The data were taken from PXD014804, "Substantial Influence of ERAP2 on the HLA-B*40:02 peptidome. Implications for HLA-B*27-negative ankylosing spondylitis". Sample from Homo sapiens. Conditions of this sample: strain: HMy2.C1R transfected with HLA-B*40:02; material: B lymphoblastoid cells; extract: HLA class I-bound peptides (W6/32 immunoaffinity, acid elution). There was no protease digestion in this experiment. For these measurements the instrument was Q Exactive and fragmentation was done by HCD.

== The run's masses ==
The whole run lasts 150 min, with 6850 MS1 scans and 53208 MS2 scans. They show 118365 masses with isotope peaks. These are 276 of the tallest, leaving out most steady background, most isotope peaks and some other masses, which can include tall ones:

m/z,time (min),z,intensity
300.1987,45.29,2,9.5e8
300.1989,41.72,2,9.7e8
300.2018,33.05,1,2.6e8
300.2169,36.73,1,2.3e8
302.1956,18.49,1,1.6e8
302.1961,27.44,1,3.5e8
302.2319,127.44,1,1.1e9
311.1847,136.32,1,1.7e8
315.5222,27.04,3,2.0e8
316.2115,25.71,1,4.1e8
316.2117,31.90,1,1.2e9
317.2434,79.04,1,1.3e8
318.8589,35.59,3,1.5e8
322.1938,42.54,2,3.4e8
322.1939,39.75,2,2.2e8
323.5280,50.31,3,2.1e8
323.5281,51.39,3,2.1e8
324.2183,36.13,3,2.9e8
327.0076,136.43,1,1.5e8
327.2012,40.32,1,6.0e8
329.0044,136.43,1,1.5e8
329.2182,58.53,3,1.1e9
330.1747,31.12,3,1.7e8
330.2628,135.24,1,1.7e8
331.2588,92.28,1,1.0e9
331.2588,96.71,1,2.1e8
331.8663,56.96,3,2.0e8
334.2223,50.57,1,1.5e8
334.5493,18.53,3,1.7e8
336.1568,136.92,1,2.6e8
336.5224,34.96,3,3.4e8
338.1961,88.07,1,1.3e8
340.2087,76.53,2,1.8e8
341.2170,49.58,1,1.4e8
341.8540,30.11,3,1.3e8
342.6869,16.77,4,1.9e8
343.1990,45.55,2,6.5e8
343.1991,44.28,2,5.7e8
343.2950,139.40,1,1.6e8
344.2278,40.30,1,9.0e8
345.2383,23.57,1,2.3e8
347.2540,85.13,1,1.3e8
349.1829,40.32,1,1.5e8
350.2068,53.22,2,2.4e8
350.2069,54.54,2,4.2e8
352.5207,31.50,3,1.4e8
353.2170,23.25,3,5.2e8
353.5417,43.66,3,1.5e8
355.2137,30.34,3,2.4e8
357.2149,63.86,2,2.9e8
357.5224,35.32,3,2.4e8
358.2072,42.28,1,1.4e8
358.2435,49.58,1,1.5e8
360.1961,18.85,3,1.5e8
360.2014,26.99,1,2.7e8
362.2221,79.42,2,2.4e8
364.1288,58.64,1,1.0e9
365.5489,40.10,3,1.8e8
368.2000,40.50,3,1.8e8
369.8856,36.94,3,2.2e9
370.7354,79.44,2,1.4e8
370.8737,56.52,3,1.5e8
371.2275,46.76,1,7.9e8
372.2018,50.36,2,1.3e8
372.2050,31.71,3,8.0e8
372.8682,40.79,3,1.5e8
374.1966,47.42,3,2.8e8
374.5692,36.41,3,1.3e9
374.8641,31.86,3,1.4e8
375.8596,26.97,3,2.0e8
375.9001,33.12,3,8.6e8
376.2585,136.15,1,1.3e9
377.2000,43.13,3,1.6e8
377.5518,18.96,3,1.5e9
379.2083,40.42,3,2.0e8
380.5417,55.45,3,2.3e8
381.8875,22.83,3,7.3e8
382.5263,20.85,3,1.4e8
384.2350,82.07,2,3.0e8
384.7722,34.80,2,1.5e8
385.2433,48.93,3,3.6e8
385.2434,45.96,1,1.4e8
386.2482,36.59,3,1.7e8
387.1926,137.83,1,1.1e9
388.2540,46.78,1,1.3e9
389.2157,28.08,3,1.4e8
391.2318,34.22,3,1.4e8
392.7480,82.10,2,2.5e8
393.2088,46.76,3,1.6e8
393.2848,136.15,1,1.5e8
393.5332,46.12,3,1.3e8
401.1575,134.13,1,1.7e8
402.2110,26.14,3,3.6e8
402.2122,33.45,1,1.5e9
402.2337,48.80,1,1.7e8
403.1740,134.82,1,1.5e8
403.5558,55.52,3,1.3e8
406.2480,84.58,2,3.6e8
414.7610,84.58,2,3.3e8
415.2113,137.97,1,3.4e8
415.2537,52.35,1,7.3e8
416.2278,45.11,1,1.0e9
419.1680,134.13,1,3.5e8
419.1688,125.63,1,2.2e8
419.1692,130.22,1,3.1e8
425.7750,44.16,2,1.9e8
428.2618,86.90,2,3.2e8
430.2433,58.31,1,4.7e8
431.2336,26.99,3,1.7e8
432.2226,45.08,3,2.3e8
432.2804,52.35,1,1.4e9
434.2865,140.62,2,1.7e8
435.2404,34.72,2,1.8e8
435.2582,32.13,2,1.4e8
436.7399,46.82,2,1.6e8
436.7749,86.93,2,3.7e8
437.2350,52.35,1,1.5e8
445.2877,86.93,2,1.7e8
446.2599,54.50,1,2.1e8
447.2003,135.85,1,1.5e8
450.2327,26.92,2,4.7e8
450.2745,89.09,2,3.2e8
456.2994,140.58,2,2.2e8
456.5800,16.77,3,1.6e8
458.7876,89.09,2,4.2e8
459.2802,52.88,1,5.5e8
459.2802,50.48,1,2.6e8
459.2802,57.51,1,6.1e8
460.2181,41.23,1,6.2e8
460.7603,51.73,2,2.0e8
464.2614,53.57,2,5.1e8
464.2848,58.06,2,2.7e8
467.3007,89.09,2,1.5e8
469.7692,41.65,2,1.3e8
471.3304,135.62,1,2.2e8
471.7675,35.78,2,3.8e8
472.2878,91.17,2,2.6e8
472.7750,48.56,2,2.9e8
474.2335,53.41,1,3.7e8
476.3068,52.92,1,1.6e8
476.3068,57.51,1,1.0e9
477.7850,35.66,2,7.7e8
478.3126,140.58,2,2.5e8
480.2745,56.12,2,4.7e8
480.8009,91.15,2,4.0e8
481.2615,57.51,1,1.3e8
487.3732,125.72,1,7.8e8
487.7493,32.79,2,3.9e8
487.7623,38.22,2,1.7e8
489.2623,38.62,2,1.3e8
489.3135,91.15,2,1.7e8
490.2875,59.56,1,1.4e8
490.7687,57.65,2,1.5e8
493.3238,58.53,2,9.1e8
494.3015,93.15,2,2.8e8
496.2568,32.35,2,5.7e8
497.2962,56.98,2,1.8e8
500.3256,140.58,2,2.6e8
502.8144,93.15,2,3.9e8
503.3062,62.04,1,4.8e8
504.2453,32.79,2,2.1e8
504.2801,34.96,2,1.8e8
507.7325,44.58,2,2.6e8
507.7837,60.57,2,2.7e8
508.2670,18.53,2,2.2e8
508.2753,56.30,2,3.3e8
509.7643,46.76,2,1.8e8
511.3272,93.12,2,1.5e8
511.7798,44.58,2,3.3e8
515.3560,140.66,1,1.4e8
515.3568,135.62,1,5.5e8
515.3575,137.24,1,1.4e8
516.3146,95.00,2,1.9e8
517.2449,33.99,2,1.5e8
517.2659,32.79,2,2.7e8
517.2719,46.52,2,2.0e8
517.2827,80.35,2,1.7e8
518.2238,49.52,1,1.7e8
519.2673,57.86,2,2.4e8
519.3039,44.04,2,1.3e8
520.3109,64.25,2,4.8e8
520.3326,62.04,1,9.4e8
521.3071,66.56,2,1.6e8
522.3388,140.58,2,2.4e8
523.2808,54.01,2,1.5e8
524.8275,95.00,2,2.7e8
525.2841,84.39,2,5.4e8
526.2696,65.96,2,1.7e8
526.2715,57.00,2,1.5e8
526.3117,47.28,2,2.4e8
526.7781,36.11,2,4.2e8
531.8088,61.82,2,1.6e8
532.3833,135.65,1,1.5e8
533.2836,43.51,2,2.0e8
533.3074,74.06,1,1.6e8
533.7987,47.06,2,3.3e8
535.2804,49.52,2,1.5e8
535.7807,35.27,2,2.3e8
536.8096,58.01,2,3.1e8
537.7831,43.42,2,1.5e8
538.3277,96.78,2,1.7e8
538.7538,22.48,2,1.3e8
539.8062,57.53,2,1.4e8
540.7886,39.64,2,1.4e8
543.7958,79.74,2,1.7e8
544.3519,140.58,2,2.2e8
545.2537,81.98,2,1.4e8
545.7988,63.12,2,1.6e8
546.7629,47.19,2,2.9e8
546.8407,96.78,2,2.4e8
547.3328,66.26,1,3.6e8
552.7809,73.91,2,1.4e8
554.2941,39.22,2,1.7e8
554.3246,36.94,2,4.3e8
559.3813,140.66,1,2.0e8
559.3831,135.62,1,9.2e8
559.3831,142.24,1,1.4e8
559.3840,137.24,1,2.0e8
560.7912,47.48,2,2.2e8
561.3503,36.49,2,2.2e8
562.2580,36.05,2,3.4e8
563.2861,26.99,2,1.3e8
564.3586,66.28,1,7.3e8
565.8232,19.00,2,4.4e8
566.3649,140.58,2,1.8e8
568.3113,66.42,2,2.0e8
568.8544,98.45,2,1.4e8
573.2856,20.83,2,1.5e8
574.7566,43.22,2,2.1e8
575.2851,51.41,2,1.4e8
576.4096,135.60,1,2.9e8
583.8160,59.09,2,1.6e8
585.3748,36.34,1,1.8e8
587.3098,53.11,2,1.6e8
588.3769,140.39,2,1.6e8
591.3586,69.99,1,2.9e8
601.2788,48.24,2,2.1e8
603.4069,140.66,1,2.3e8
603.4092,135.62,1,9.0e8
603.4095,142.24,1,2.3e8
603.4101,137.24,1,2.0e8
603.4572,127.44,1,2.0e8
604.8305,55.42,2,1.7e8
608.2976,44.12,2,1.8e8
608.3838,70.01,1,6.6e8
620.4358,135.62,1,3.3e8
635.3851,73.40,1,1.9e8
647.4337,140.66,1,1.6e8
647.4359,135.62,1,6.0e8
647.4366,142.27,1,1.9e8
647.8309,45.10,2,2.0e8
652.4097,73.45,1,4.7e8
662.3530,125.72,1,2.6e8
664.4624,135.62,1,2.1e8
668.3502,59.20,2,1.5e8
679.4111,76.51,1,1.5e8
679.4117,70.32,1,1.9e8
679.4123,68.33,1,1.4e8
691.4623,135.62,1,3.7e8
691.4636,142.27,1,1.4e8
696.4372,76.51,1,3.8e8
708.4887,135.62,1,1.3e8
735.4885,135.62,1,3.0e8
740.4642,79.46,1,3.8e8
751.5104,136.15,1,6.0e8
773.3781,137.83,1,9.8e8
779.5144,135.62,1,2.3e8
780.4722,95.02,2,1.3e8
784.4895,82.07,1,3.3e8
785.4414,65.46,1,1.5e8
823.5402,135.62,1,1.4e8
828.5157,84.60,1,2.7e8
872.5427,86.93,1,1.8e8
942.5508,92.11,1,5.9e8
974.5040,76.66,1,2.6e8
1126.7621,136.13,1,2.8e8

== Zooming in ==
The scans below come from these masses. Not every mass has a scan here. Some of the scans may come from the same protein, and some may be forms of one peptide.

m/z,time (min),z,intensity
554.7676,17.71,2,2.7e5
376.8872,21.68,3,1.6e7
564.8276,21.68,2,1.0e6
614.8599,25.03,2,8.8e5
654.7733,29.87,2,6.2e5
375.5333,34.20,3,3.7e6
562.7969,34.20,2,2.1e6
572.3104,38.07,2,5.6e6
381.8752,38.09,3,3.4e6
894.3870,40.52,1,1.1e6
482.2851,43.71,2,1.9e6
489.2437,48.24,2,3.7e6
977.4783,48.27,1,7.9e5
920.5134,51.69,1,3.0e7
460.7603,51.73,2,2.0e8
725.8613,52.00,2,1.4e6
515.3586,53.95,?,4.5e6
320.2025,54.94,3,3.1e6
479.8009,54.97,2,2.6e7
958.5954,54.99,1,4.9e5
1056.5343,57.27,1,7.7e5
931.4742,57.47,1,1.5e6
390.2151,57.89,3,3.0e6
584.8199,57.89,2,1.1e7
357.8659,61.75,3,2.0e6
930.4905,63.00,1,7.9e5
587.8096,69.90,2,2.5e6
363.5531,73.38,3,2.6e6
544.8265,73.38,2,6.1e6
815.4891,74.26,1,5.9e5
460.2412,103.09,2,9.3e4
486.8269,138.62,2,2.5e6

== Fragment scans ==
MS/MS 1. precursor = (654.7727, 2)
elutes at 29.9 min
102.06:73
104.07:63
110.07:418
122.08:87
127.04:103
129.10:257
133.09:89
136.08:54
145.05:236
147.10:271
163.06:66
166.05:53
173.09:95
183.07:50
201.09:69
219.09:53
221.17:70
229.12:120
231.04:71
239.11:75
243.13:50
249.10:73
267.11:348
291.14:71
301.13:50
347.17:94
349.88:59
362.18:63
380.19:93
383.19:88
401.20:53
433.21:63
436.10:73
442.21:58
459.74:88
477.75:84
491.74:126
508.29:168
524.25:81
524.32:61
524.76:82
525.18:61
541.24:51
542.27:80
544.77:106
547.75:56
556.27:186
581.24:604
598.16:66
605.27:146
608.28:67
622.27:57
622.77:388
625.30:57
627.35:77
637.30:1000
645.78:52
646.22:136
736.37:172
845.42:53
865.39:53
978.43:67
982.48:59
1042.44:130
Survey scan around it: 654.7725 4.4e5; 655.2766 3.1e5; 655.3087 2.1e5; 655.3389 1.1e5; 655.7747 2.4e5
Assignment: no reliable match

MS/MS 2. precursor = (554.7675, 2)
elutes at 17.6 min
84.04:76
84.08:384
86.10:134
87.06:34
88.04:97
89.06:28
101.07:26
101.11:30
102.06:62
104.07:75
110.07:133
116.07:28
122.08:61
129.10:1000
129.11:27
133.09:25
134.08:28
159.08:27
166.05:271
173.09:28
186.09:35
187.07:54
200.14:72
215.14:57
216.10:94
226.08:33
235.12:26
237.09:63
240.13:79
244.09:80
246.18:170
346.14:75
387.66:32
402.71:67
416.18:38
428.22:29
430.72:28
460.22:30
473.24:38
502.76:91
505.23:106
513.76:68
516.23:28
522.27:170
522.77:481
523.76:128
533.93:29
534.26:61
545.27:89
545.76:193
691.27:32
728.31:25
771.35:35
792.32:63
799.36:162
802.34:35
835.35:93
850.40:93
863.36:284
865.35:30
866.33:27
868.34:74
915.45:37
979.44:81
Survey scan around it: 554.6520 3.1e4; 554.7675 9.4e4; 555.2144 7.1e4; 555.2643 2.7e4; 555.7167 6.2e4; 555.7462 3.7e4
Assignment: no confident match

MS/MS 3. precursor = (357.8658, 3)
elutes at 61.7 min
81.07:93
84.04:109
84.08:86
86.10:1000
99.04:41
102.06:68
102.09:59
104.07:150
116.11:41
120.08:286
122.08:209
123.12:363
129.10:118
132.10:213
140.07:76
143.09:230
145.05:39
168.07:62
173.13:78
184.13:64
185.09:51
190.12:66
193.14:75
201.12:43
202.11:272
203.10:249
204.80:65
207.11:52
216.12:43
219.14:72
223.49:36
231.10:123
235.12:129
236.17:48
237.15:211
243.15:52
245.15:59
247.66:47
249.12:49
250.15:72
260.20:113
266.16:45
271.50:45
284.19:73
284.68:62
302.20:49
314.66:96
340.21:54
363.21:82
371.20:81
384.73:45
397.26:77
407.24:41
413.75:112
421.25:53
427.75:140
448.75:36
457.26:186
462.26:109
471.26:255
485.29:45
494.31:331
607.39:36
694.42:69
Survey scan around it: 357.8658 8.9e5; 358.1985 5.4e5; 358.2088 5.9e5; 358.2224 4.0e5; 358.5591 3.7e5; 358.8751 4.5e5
Assignment: TEFSIPHKI
Assignment confidence: 99%
Source protein: von Willebrand factor A domain-containing protein 8 (VWA8, A3KMH1)
Identified fragments:
| m/z | ion |
|---|---|
| 84.04 | immonium E-18 |
| 84.08 | immonium K-17 |
| 86.10 | immonium L/I |
| 102.06 | immonium E |
| 120.08 | immonium F |
| 132.10 | y1 |
| 203.10 | a2 |
| 231.10 | b2 |
| 247.66 | y4(2+) |
| 260.20 | y2 |
| 363.21 | int. PHK |
| 397.26 | y3 |
| 421.25 | y7(2+) |
| 494.31 | y4 |
| 607.39 | y5 |
| 694.42 | y6 |

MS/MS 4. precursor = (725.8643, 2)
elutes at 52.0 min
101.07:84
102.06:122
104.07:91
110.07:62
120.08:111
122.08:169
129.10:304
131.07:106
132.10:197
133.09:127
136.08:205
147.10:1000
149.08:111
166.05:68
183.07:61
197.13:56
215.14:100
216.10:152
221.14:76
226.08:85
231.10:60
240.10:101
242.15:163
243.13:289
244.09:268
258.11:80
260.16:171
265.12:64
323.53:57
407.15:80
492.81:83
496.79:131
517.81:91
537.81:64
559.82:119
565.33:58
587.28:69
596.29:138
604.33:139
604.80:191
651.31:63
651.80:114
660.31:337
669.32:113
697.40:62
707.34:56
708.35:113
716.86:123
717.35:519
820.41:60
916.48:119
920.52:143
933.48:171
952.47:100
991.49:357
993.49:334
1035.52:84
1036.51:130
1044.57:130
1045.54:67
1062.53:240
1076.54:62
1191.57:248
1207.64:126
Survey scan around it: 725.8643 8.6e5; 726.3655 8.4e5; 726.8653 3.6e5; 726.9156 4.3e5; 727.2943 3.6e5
Assignment: NEYKREIEEQL
Assignment confidence: 99%
Source protein: Centriole and centriolar satellite protein OFD1 (OFD1, O75665)
Identified fragments:
| m/z | ion |
|---|---|
| 101.07 | immonium Q |
| 102.06 | immonium E |
| 132.10 | y1 |
| 136.08 | immonium Y |
| 216.10 | a2 |
| 226.08 | b2-18 |
| 240.10 | int. EQ-18 |
| 242.15 | y2-18 |
| 243.13 | y2-17 |
| 244.09 | b2 |
| 258.11 | int. EQ |
| 260.16 | y2 |
| 407.15 | b3 |
| 587.28 | b9-18(2+) |
| 596.29 | b9(2+) |
| 604.33 | y9(2+) |
| 651.31 | b10-18(2+) |
| 651.80 | b10-17(2+) |
| 660.31 | b10(2+) |
| 716.86 | p-18(2+) |
| 717.35 | p-17(2+) |
| 916.48 | y7 |
| 933.48 | b7 |
| 1044.57 | y8 |
| 1062.53 | b8 |
| 1191.57 | b9 |
| 1207.64 | y9 |

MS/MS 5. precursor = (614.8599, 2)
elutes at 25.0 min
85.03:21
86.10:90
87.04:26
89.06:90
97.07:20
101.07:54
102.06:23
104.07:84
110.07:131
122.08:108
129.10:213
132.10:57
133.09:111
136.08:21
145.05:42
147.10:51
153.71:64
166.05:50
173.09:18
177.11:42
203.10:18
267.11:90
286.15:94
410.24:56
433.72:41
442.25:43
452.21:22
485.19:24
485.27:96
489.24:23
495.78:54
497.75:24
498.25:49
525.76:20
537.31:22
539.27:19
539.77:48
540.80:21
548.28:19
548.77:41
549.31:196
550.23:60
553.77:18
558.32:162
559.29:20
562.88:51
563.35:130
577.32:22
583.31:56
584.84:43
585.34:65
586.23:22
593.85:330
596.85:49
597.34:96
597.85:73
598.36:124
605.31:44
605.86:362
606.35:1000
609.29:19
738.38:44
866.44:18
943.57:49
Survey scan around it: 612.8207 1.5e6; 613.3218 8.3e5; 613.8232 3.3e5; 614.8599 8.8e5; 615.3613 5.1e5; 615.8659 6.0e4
Assignment: RERRELEKL
Assignment confidence: 65%
Source protein: Centriole and centriolar satellite protein OFD1 (OFD1, O75665), if the peptide is right
Identified fragments:
| m/z | ion |
|---|---|
| 86.10 | immonium L/I |
| 102.06 | immonium E |
| 132.10 | y1 |
| 286.15 | b2 |
| 442.25 | b3 |
| 485.27 | b7(2+) |
| 540.80 | b8-17(2+) |
| 549.31 | b8(2+) |
| 598.36 | b4 |
| 605.86 | p-18(2+) |
| 606.35 | p-17(2+) |
| 943.57 | y7 |

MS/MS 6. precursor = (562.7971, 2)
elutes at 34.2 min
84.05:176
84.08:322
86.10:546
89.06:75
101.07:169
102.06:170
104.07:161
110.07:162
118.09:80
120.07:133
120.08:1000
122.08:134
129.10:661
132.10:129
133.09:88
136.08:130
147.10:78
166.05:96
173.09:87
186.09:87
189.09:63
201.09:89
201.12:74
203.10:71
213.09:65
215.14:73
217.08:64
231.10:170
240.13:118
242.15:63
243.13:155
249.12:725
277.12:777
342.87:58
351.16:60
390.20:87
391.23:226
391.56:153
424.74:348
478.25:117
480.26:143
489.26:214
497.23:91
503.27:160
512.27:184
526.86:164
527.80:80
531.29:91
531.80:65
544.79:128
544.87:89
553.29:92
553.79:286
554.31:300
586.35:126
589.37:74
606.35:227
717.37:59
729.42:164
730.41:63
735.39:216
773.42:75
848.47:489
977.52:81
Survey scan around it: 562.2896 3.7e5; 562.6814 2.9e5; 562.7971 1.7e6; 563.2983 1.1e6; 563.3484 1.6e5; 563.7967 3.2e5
Assignment: FELEKKTET
Assignment confidence: 99%
Source protein: Centrosomal protein of 55 kDa (CEP55, Q53EZ4)
Identified fragments:
| m/z | ion |
|---|---|
| 84.05 | immonium E-18 |
| 84.08 | immonium K-17 |
| 86.10 | immonium L/I |
| 102.06 | y1-18 |
| 120.07 | y1 |
| 120.08 | immonium F |
| 215.14 | int. EL-28 |
| 231.10 | y2-18 |
| 243.13 | int. EL |
| 249.12 | a2 |
| 277.12 | b2 |
| 390.20 | b3 |
| 424.74 | y7(2+) |
| 478.25 | y4 |
| 480.26 | y8-18(2+) |
| 489.26 | y8(2+) |
| 503.27 | b8(2+) |
| 553.79 | p-18(2+) |
| 606.35 | y5 |
| 735.39 | y6 |
| 848.47 | y7 |
| 977.52 | y8 |

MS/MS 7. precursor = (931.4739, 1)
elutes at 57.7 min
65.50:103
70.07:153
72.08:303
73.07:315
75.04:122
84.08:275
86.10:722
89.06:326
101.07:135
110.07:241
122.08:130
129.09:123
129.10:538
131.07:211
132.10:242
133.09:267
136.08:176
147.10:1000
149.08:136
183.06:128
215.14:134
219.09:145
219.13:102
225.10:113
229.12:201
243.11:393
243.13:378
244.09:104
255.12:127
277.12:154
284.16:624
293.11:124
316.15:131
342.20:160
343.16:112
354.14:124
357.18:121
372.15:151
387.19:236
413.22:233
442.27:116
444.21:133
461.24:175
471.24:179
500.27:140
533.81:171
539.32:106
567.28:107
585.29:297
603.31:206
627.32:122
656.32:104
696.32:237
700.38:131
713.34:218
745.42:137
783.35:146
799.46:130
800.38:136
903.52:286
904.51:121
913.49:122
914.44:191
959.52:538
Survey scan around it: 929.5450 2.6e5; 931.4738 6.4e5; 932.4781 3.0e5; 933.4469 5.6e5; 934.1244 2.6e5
Assignment: LEVENQSL
Assignment confidence: 99%
Source protein: Elongation factor 1-delta (EEF1D, P29692)
Identified fragments:
| m/z | ion |
|---|---|
| 72.08 | immonium V |
| 86.10 | immonium L/I |
| 101.07 | immonium Q |
| 132.10 | y1 |
| 215.14 | a2 |
| 219.13 | y2 |
| 243.13 | b2 |
| 342.20 | b3 |
| 343.16 | int. VEN |
| 354.14 | int. ENQ-18 |
| 372.15 | int. ENQ |
| 444.21 | y4-17 |
| 461.24 | y4 |
| 471.24 | b4 |
| 567.28 | b5-18 |
| 585.29 | b5 |
| 696.32 | b6-17 |
| 713.34 | b6 |
| 783.35 | b7-17 |
| 800.38 | b7 |
| 914.44 | p-17 |

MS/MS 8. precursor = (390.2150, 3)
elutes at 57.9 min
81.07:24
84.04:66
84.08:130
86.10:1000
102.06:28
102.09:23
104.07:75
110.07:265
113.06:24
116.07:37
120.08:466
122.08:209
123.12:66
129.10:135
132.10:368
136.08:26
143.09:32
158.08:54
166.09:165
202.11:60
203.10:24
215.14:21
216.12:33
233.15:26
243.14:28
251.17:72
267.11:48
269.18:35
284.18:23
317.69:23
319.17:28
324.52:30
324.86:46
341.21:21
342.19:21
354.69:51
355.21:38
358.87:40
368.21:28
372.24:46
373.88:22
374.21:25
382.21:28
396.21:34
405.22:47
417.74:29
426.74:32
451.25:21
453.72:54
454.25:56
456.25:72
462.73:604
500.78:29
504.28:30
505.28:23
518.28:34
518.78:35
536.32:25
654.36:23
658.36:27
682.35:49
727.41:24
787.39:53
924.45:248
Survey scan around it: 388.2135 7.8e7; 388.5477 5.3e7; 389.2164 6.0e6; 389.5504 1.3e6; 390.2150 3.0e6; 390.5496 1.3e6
Assignment: HERTLATDIL
Assignment confidence: 99%
Source protein: ATP-dependent RNA helicase DHX15 (DHX15, O43143)
Identified fragments:
| m/z | ion |
|---|---|
| 84.04 | immonium E-18 |
| 86.10 | immonium L/I |
| 102.06 | immonium E |
| 110.07 | immonium H |
| 132.10 | y1 |
| 203.10 | b3-18(2+) |
| 215.14 | int. TL |
| 267.11 | b2 |
| 319.17 | b5(2+) |
| 354.69 | b6(2+) |
| 396.21 | b7-18(2+) |
| 405.22 | b7(2+) |
| 453.72 | b8-18(2+) |
| 462.73 | b8(2+) |
| 924.45 | b8 |

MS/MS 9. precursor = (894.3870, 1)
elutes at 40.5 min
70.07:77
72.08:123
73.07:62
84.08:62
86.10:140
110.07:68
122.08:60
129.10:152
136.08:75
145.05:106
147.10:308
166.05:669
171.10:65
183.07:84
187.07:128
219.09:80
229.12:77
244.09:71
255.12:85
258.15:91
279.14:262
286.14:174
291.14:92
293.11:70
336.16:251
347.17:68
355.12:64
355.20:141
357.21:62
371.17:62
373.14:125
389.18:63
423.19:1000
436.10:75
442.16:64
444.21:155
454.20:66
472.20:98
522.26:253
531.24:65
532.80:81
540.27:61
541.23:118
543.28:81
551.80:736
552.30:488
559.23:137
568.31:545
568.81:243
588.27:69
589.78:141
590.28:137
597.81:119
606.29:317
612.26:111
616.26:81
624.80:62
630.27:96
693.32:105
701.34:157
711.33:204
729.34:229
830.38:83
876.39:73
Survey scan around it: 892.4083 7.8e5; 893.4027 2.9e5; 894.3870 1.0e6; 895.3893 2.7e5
Assignment: GEGEVSGLM(ox)
Assignment confidence: 99%
Source protein: Transcription intermediary factor 1-beta (TRIM28, Q13263)
Identified fragments:
| m/z | ion |
|---|---|
| 72.08 | immonium V |
| 86.10 | immonium L/I |
| 166.05 | y1 |
| 187.07 | b2 |
| 244.09 | b3 |
| 258.15 | int. SGL |
| 279.14 | y2 |
| 286.14 | int. GEV |
| 336.16 | y3 |
| 355.12 | b4-18 |
| 357.21 | int. VSGL |
| 373.14 | b4 |
| 423.19 | y4 |
| 444.21 | a5 |
| 454.20 | b5-18 |
| 472.20 | b5 |
| 522.26 | y5 |
| 531.24 | a6 |
| 541.23 | b6-18 |
| 559.23 | b6 |
| 616.26 | b7 |
| 701.34 | a8 |
| 711.33 | b8-18 |
| 729.34 | b8 |
| 830.38 | p-64 |

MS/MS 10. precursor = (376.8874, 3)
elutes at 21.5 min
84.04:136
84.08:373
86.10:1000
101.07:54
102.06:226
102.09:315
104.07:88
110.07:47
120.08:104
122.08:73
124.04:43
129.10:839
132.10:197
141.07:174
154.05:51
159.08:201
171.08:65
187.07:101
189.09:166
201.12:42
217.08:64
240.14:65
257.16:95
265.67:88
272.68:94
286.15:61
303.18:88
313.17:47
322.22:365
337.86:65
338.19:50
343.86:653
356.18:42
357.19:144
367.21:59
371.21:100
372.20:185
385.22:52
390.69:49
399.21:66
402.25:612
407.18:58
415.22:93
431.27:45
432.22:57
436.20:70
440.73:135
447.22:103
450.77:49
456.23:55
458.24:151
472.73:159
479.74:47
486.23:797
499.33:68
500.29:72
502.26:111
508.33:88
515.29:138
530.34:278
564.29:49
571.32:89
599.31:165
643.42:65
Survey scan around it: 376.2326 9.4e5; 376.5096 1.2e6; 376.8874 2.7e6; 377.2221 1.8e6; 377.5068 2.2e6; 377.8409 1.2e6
Assignment: REAELKQRV
Assignment confidence: 99%
Source protein: Centriole and centriolar satellite protein OFD1 (OFD1, O75665)
Identified fragments:
| m/z | ion |
|---|---|
| 84.04 | immonium E-18 |
| 84.08 | immonium K-17 |
| 86.10 | immonium L/I |
| 101.07 | immonium Q |
| 102.06 | immonium E |
| 257.16 | y2-17 |
| 265.67 | y4(2+) |
| 286.15 | b2 |
| 322.22 | y5(2+) |
| 357.19 | b3 |
| 371.21 | p-17(3+) |
| 385.22 | y3-17 |
| 402.25 | y3 |
| 458.24 | a4 |
| 486.23 | b4 |
| 530.34 | y4 |
| 571.32 | a5 |
| 599.31 | b5 |
| 643.42 | y5 |

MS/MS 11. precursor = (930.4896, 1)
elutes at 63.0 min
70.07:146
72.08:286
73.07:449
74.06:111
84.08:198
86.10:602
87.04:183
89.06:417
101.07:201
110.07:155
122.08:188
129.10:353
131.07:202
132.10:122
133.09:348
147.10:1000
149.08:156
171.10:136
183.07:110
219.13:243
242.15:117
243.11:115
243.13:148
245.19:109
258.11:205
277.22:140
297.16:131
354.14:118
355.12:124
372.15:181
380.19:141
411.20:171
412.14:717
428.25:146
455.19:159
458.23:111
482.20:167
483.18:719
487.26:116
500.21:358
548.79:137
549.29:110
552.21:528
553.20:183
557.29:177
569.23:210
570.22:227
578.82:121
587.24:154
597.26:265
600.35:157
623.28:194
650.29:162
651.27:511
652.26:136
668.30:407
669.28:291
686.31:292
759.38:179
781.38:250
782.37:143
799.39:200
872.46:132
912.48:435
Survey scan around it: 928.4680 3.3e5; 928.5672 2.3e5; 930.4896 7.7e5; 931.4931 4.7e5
Assignment: QENGASVIL
Assignment confidence: 99%
Source protein: Elongation factor 1-delta (EEF1D, P29692)
Identified fragments:
| m/z | ion |
|---|---|
| 72.08 | immonium V |
| 86.10 | immonium L/I |
| 101.07 | a1 |
| 132.10 | y1 |
| 243.11 | int. NGA |
| 245.19 | y2 |
| 258.11 | b2 |
| 372.15 | b3 |
| 412.14 | b4-17 |
| 482.20 | b5-18 |
| 483.18 | b5-17 |
| 500.21 | b5 |
| 569.23 | b6-18 |
| 570.22 | b6-17 |
| 587.24 | b6 |
| 668.30 | b7-18 |
| 669.28 | b7-17 |
| 686.31 | b7 |
| 781.38 | b8-18 |
| 782.37 | b8-17 |
| 799.39 | b8 |
| 912.48 | p-18 |

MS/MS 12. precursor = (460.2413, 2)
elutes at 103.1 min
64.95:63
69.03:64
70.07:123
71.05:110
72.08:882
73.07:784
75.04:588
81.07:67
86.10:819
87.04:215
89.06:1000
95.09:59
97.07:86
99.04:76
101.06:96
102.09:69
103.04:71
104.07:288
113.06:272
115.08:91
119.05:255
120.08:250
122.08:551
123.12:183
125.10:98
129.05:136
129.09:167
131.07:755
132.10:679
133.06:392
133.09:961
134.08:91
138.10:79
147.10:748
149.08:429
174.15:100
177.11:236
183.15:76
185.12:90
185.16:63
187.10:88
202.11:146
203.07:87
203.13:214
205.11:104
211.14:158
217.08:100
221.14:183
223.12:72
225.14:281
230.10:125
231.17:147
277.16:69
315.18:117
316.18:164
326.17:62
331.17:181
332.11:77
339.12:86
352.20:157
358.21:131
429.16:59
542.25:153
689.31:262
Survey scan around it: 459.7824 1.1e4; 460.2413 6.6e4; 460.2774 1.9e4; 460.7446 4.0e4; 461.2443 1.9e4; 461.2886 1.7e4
Assignment: SEDPLFVL
Assignment confidence: 99%
Source protein: DNA polymerase delta catalytic subunit (POLD1, P28340)
Identified fragments:
| m/z | ion |
|---|---|
| 70.07 | immonium P |
| 72.08 | immonium V |
| 86.10 | immonium L/I |
| 120.08 | immonium F |
| 132.10 | y1 |
| 217.08 | b2 |
| 231.17 | y2 |
| 326.17 | int. DPL |
| 332.11 | b3 |
| 358.21 | int. PLF |
| 429.16 | b4 |
| 542.25 | b5 |
| 689.31 | b6 |

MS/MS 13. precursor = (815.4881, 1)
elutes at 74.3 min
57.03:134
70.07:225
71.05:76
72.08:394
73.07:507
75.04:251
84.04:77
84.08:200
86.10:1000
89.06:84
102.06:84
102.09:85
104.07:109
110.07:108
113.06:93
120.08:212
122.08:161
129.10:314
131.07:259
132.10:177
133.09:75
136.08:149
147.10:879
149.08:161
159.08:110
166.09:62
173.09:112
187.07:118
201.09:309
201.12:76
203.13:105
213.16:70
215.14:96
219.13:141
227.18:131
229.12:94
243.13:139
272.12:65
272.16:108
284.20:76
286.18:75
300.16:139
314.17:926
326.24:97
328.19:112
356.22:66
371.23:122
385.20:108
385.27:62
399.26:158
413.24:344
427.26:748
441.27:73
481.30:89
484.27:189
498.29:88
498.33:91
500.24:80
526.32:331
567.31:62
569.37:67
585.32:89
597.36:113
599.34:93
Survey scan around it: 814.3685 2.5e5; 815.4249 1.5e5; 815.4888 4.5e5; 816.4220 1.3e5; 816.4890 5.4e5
Assignment: AEILVATV
Assignment confidence: 98%
Source protein: Ral GTPase-activating protein subunit alpha-2 (RALGAPA2, Q2PPJ7)
Identified fragments:
| m/z | ion |
|---|---|
| 72.08 | immonium V |
| 84.04 | immonium E-18 |
| 86.10 | immonium L/I |
| 102.06 | immonium E |
| 173.09 | a2 |
| 201.09 | b2 |
| 201.12 | y2-18 |
| 219.13 | y2 |
| 272.16 | y3-18 |
| 284.20 | int. LVA |
| 286.18 | a3 |
| 314.17 | b3 |
| 326.24 | int. ILV |
| 356.22 | int. EIL |
| 371.23 | y4-18 |
| 399.26 | a4 |
| 427.26 | b4 |
| 498.33 | a5 |
| 526.32 | b5 |
| 569.37 | a6 |
| 597.36 | b6 |

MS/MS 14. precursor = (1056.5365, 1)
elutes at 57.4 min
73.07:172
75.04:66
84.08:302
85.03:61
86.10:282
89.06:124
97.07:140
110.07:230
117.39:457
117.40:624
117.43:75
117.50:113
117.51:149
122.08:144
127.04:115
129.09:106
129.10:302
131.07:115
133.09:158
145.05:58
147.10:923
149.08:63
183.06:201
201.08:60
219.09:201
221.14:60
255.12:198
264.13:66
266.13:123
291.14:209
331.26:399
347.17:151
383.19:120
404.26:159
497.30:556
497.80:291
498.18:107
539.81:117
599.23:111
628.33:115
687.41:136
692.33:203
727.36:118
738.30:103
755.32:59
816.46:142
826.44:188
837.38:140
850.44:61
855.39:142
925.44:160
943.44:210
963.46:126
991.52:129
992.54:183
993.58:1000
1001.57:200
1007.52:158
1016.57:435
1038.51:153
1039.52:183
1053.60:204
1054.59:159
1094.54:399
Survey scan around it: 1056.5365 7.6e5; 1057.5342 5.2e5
Assignment: (pyro)-QEEQTRVAL
Assignment confidence: 90%
Source protein: Centrosomal protein of 55 kDa (CEP55, Q53EZ4)
Identified fragments:
| m/z | ion |
|---|---|
| 86.10 | immonium L/I |
| 498.18 | b4 |
| 599.23 | b5 |
| 687.41 | y6 |
| 738.30 | b6-17 |
| 755.32 | b6 |
| 816.46 | y7 |
| 837.38 | b7-17 |
| 925.44 | b8 |
| 1038.51 | p-18 |
| 1039.52 | p-17 |

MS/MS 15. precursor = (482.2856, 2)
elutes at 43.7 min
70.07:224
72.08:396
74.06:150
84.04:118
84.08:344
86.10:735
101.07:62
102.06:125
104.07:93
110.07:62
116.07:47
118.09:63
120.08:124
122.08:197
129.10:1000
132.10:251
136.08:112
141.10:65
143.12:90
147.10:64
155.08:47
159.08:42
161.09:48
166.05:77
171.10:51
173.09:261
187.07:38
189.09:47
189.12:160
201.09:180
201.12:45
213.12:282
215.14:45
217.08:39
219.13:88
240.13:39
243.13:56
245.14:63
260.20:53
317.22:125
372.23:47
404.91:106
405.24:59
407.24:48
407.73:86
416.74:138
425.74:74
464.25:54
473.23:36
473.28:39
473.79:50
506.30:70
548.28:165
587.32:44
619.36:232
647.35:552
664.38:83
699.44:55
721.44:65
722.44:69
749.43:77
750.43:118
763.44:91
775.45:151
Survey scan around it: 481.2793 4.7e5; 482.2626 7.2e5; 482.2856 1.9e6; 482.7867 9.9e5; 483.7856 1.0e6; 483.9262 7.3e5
Assignment: REVYVKGL
Assignment confidence: 95%
Source protein: Centrosomal protein of 55 kDa (CEP55, Q53EZ4)
Identified fragments:
| m/z | ion |
|---|---|
| 72.08 | immonium V |
| 84.04 | immonium E-18 |
| 84.08 | immonium K-17 |
| 86.10 | immonium L/I |
| 102.06 | immonium E |
| 132.10 | y1 |
| 136.08 | immonium Y |
| 189.12 | y2 |
| 317.22 | y3 |
| 407.73 | b7-18(2+) |
| 416.74 | b7(2+) |
| 473.28 | p-18(2+) |
| 548.28 | b4 |
| 619.36 | a5 |
| 647.35 | b5 |
| 775.45 | b6 |

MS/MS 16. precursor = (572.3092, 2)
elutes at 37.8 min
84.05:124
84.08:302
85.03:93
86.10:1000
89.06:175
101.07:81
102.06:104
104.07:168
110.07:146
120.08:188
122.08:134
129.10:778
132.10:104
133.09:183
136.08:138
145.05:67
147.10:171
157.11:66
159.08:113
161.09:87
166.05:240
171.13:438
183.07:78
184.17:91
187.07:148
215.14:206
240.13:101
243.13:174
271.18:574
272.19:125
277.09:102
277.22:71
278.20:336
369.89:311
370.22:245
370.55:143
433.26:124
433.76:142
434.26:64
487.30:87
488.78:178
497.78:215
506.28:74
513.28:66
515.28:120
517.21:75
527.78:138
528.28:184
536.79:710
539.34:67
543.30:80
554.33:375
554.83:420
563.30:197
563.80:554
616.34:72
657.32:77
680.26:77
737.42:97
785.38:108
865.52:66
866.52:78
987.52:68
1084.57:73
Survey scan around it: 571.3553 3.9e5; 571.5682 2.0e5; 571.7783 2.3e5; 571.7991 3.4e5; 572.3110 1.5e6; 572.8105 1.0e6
Assignment: REIEEQLRA
Assignment confidence: 99%
Source protein: Centriole and centriolar satellite protein OFD1 (OFD1, O75665)
Identified fragments:
| m/z | ion |
|---|---|
| 84.05 | immonium E-18 |
| 86.10 | immonium L/I |
| 101.07 | immonium Q |
| 102.06 | immonium E |
| 487.30 | y4 |
| 527.78 | b8(2+) |
| 528.28 | b4 |
| 563.30 | p-18(2+) |
| 563.80 | p-17(2+) |
| 616.34 | y5 |
| 657.32 | b5 |
| 785.38 | b6 |
| 987.52 | y8 |

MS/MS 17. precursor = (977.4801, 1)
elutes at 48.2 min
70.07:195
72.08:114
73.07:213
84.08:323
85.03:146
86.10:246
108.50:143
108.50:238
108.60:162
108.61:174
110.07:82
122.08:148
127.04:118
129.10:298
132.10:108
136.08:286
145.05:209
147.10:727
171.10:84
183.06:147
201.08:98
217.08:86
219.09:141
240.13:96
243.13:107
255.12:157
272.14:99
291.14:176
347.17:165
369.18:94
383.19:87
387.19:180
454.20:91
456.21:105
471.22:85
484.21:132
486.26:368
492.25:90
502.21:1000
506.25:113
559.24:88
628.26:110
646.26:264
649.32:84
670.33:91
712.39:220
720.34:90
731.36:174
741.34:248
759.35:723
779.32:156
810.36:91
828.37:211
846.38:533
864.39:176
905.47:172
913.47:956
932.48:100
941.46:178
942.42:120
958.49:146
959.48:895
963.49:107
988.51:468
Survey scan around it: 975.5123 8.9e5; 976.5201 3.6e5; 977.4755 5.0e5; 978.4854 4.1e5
Assignment: KEEDGSLSL
Assignment confidence: 99%
Source protein: Transcription intermediary factor 1-beta (TRIM28, Q13263)
Identified fragments:
| m/z | ion |
|---|---|
| 84.08 | immonium K-17 |
| 86.10 | immonium L/I |
| 132.10 | y1 |
| 387.19 | b3 |
| 484.21 | b4-18 |
| 502.21 | b4 |
| 559.24 | b5 |
| 628.26 | b6-18 |
| 646.26 | b6 |
| 720.34 | y7 |
| 731.36 | a7 |
| 741.34 | b7-18 |
| 759.35 | b7 |
| 828.37 | b8-18 |
| 846.38 | b8 |

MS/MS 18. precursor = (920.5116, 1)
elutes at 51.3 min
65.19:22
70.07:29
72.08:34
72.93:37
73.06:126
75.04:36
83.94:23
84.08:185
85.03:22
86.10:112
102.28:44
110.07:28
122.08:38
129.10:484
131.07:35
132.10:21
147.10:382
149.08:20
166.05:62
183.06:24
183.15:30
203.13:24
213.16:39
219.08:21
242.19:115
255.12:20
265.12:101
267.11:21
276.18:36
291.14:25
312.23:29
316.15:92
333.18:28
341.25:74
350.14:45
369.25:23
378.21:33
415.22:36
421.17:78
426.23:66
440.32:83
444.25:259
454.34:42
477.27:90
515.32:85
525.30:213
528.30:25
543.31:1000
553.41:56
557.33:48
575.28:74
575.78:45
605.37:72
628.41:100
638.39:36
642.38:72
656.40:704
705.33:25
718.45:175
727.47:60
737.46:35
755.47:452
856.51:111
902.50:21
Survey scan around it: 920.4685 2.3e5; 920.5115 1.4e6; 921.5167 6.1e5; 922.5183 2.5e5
Assignment: SDLKVIVM(ox)
Assignment confidence: 99%
Source protein: ATP-dependent RNA helicase DHX15 (DHX15, O43143)
Identified fragments:
| m/z | ion |
|---|---|
| 72.08 | immonium V |
| 84.08 | immonium K-17 |
| 86.10 | immonium L/I |
| 166.05 | y1 |
| 213.16 | int. VI |
| 242.19 | int. LK |
| 265.12 | y2 |
| 312.23 | int. VIV |
| 316.15 | b3 |
| 341.25 | int. LKV |
| 378.21 | y3 |
| 426.23 | b4-18 |
| 440.32 | int. KVIV |
| 444.25 | b4 |
| 454.34 | int. LKVI |
| 477.27 | y4 |
| 515.32 | a5 |
| 525.30 | b5-18 |
| 543.31 | b5 |
| 605.37 | y5 |
| 628.41 | a6 |
| 638.39 | b6-18 |
| 656.40 | b6 |
| 718.45 | y6 |
| 727.47 | a7 |
| 737.46 | b7-18 |
| 755.47 | b7 |
| 856.51 | p-64 |
| 902.50 | p-18 |

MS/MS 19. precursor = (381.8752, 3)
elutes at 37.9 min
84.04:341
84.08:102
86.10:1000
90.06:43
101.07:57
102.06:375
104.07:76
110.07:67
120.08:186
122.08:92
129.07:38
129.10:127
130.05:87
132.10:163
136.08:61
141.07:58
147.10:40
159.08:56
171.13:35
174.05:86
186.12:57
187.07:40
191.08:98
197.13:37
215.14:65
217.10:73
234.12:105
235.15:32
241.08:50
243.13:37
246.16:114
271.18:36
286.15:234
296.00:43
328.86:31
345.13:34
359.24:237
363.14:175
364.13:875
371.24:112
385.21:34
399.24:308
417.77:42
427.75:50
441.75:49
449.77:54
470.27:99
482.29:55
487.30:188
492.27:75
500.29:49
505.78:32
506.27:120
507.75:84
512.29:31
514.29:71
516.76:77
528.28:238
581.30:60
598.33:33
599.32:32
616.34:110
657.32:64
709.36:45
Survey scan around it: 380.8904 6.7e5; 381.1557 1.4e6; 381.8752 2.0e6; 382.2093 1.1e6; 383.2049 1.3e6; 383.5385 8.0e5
Same neutral mass as scan 16, in a different charge state and at about the same time. Recurring here: that scan's b4, b5, y4 and y5.
Assignment: REIEEQLRA
Assignment confidence: 99%
Source protein: Centriole and centriolar satellite protein OFD1 (OFD1, O75665)
Identified fragments:
| m/z | ion |
|---|---|
| 84.04 | immonium E-18 |
| 86.10 | immonium L/I |
| 90.06 | y1 |
| 101.07 | immonium Q |
| 102.06 | immonium E |
| 246.16 | y2 |
| 286.15 | b2 |
| 359.24 | y3 |
| 371.24 | a3 |
| 399.24 | b3 |
| 470.27 | y4-17 |
| 487.30 | y4 |
| 500.29 | a4 |
| 528.28 | b4 |
| 598.33 | y5-18 |
| 599.32 | y5-17 |
| 616.34 | y5 |
| 657.32 | b5 |

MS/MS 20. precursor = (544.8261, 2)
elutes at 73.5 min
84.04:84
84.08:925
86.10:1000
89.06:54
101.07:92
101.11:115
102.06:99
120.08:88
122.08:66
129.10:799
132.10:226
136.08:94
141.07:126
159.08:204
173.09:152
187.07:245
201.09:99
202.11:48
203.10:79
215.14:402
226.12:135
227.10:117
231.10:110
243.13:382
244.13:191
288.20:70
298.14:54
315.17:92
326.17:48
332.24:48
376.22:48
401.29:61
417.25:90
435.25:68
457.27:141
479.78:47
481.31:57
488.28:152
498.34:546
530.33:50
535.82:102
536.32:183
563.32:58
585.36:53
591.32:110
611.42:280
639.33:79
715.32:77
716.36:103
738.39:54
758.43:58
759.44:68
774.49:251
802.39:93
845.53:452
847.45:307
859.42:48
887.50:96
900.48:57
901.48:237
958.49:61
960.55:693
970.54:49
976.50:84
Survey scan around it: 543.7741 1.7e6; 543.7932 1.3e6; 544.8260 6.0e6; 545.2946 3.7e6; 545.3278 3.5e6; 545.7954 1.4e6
Assignment: KDAYLPLRL
Assignment confidence: 99%
Source protein: DNA polymerase delta catalytic subunit (POLD1, P28340)
Identified fragments:
| m/z | ion |
|---|---|
| 84.08 | immonium K-17 |
| 86.10 | immonium L/I |
| 101.11 | a1 |
| 132.10 | y1 |
| 136.08 | immonium Y |
| 159.08 | int. DA-28 |
| 187.07 | int. DA |
| 226.12 | b2-18 |
| 227.10 | b2-17 |
| 244.13 | b2 |
| 288.20 | y2 |
| 298.14 | b3-17 |
| 315.17 | b3 |
| 401.29 | y3 |
| 481.31 | y4-17 |
| 498.34 | y4 |
| 535.82 | p-18(2+) |
| 536.32 | p-17(2+) |
| 563.32 | a5 |
| 591.32 | b5 |
| 611.42 | y5 |
| 774.49 | y6 |
| 845.53 | y7 |
| 960.55 | y8 |
Another precursor seems to contribute: IEFDKPEVL, 2+, precursor 545.30. Ions: b2 243.13, y4 457.27, y7 847.45, b7 859.42, b8 958.49, y8 976.50

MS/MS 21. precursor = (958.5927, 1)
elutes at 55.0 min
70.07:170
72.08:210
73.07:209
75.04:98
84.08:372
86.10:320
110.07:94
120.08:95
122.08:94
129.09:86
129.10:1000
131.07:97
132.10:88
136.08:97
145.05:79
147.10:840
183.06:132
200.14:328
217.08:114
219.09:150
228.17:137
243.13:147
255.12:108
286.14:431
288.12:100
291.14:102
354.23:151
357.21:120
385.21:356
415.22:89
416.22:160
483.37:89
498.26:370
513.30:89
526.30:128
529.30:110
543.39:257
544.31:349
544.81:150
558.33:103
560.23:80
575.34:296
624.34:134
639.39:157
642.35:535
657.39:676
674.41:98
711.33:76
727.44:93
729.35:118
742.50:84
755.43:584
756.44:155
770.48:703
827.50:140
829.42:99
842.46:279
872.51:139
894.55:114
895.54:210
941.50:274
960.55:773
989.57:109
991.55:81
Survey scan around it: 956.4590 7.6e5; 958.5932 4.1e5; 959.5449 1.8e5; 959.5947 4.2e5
Assignment: SEAKKLLGL
Assignment confidence: 99%
Source protein: Nuclear autoantigenic sperm protein (NASP, P49321)
Identified fragments:
| m/z | ion |
|---|---|
| 84.08 | immonium K-17 |
| 86.10 | immonium L/I |
| 132.10 | y1 |
| 217.08 | b2 |
| 288.12 | b3 |
| 416.22 | b4 |
| 483.37 | int. KKLL |
| 526.30 | b5-18 |
| 543.39 | y5 |
| 544.31 | b5 |
| 639.39 | b6-18 |
| 657.39 | b6 |
| 742.50 | y7 |
| 770.48 | b7 |
| 827.50 | b8 |
Another precursor seems to contribute: GEVVKELSV, 1+, precursor 959.54. Ions: b3 286.14, b4 385.21, b5 513.30, y5 575.34, b6 642.35, y6 674.41, b7 755.43, b8 842.46

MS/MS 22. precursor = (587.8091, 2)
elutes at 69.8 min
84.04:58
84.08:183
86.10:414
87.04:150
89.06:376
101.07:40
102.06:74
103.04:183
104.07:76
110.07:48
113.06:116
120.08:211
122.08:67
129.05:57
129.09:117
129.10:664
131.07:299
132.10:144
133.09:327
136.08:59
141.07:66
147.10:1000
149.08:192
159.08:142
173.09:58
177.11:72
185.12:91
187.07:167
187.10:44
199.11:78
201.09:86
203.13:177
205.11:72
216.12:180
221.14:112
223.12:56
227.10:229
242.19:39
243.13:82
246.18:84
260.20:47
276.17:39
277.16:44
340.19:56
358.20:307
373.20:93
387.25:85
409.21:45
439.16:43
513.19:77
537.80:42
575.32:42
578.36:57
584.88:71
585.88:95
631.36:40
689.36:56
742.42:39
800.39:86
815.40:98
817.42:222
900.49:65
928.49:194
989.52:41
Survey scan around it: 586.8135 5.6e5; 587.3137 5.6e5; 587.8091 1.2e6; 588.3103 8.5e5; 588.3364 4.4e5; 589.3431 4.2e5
Assignment: GEFKLNQPEL
Assignment confidence: 99%
Source protein: GA-binding protein alpha chain (GABPA, Q06546)
Identified fragments:
| m/z | ion |
|---|---|
| 84.04 | immonium E-18 |
| 84.08 | immonium K-17 |
| 86.10 | immonium L/I |
| 101.07 | immonium Q |
| 102.06 | immonium E |
| 120.08 | immonium F |
| 132.10 | y1 |
| 159.08 | a2 |
| 187.07 | b2 |
| 243.13 | y2-18 |
| 340.19 | y3-18 |
| 358.20 | y3 |
| 409.21 | b7(2+) |
| 575.32 | b5 |
| 689.36 | b6 |
| 800.39 | b7-17 |
| 817.42 | b7 |

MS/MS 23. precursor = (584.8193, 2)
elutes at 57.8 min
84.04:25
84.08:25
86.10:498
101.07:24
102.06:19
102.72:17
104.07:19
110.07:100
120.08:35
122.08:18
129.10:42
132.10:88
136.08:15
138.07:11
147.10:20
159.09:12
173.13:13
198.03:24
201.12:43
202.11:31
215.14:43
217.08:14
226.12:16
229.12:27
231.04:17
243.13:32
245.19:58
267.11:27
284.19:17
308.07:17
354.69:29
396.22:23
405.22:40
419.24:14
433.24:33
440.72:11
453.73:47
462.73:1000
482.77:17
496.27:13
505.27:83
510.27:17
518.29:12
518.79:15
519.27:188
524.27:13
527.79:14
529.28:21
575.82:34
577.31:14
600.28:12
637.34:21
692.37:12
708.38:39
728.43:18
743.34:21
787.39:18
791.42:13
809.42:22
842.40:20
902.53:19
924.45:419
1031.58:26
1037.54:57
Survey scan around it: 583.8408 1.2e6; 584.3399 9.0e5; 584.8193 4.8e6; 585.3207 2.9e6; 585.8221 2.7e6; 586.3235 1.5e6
Same neutral mass as scan 8, in a different charge state and at about the same time. The peaks in common include scan 8's b2, b6(2+), b7(2+), b8, b8(2+) and y1.
Assignment: HERTLATDIL
Assignment confidence: 99%
Source protein: ATP-dependent RNA helicase DHX15 (DHX15, O43143)
Identified fragments:
| m/z | ion |
|---|---|
| 84.04 | immonium E-18 |
| 86.10 | immonium L/I |
| 102.06 | immonium E |
| 110.07 | immonium H |
| 132.10 | y1 |
| 201.12 | int. DI-28 |
| 215.14 | int. TL |
| 217.08 | int. TD |
| 229.12 | int. DI |
| 245.19 | y2 |
| 267.11 | b2 |
| 354.69 | b6(2+) |
| 405.22 | b7(2+) |
| 453.73 | b8-18(2+) |
| 462.73 | b8(2+) |
| 510.27 | b9-18(2+) |
| 519.27 | b9(2+) |
| 575.82 | p-18(2+) |
| 637.34 | b5 |
| 708.38 | b6 |
| 791.42 | b7-18 |
| 809.42 | b7 |
| 902.53 | y8 |
| 924.45 | b8 |
| 1031.58 | y9 |
| 1037.54 | b9 |

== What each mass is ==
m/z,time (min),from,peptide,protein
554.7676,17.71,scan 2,unlabelled,-
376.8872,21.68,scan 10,REAELKQRV,OFD1
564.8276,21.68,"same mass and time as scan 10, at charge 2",REAELKQRV,OFD1
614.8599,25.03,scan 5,RERRELEKL (uncertain),"OFD1, if the peptide is right"
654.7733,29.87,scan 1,unlabelled,-
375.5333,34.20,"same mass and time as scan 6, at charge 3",FELEKKTET,CEP55
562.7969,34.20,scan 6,FELEKKTET,CEP55
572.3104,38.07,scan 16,REIEEQLRA,OFD1
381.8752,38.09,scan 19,REIEEQLRA,OFD1
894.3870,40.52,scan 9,GEGEVSGLM(ox),TRIM28
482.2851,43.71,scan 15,REVYVKGL,CEP55
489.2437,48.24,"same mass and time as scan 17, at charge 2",KEEDGSLSL,TRIM28
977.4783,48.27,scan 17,KEEDGSLSL,TRIM28
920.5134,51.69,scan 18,SDLKVIVM(ox),DHX15
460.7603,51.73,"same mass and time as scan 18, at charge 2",SDLKVIVM(ox),DHX15
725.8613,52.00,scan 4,NEYKREIEEQL,OFD1
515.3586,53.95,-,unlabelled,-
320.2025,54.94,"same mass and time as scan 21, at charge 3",SEAKKLLGL,NASP
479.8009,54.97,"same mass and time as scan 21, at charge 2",SEAKKLLGL,NASP
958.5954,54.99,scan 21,SEAKKLLGL,NASP
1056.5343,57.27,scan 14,(pyro)-QEEQTRVAL,CEP55
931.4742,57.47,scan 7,LEVENQSL,EEF1D
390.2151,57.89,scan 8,HERTLATDIL,DHX15
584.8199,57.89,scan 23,HERTLATDIL,DHX15
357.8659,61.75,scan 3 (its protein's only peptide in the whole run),TEFSIPHKI,VWA8 (rests on one peptide)
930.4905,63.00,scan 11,QENGASVIL,EEF1D
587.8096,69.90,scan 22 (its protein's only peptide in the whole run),GEFKLNQPEL,GABPA (rests on one peptide)
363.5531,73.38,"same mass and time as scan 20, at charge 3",KDAYLPLRL,POLD1
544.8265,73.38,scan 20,KDAYLPLRL,POLD1
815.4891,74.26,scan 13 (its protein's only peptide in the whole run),AEILVATV,RALGAPA2 (rests on one peptide)
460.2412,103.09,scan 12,SEDPLFVL,POLD1
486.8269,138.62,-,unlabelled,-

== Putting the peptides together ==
- Scans 4, 10, 16 and 19: 3 peptides of Centriole and centriolar satellite protein OFD1 (OFD1, O75665). These scans cover residues 201-213 and 299-307 of its 1012 residues. Scan 5 may belong here too.
- Scans 6, 14 and 15: 3 peptides of Centrosomal protein of 55 kDa (CEP55, Q53EZ4). These scans cover residues 191-198, 203-211 and 343-351 of its 464 residues.
- Scans 7 and 11: 2 peptides of Elongation factor 1-delta (EEF1D, P29692). These scans cover residues 39-47 and 87-94 of its 281 residues.
- Scans 8, 18 and 23: 2 peptides of ATP-dependent RNA helicase DHX15 (DHX15, O43143). These scans cover residues 263-272 and 284-291 of its 795 residues.
- Scans 9 and 17: 2 peptides of Transcription intermediary factor 1-beta (TRIM28, Q13263). These scans cover residues 474-482 and 676-684 of its 835 residues.
- Scans 12 and 20: 2 peptides of DNA polymerase delta catalytic subunit (POLD1, P28340). These scans cover residues 514-522 and 939-946 of its 1107 residues.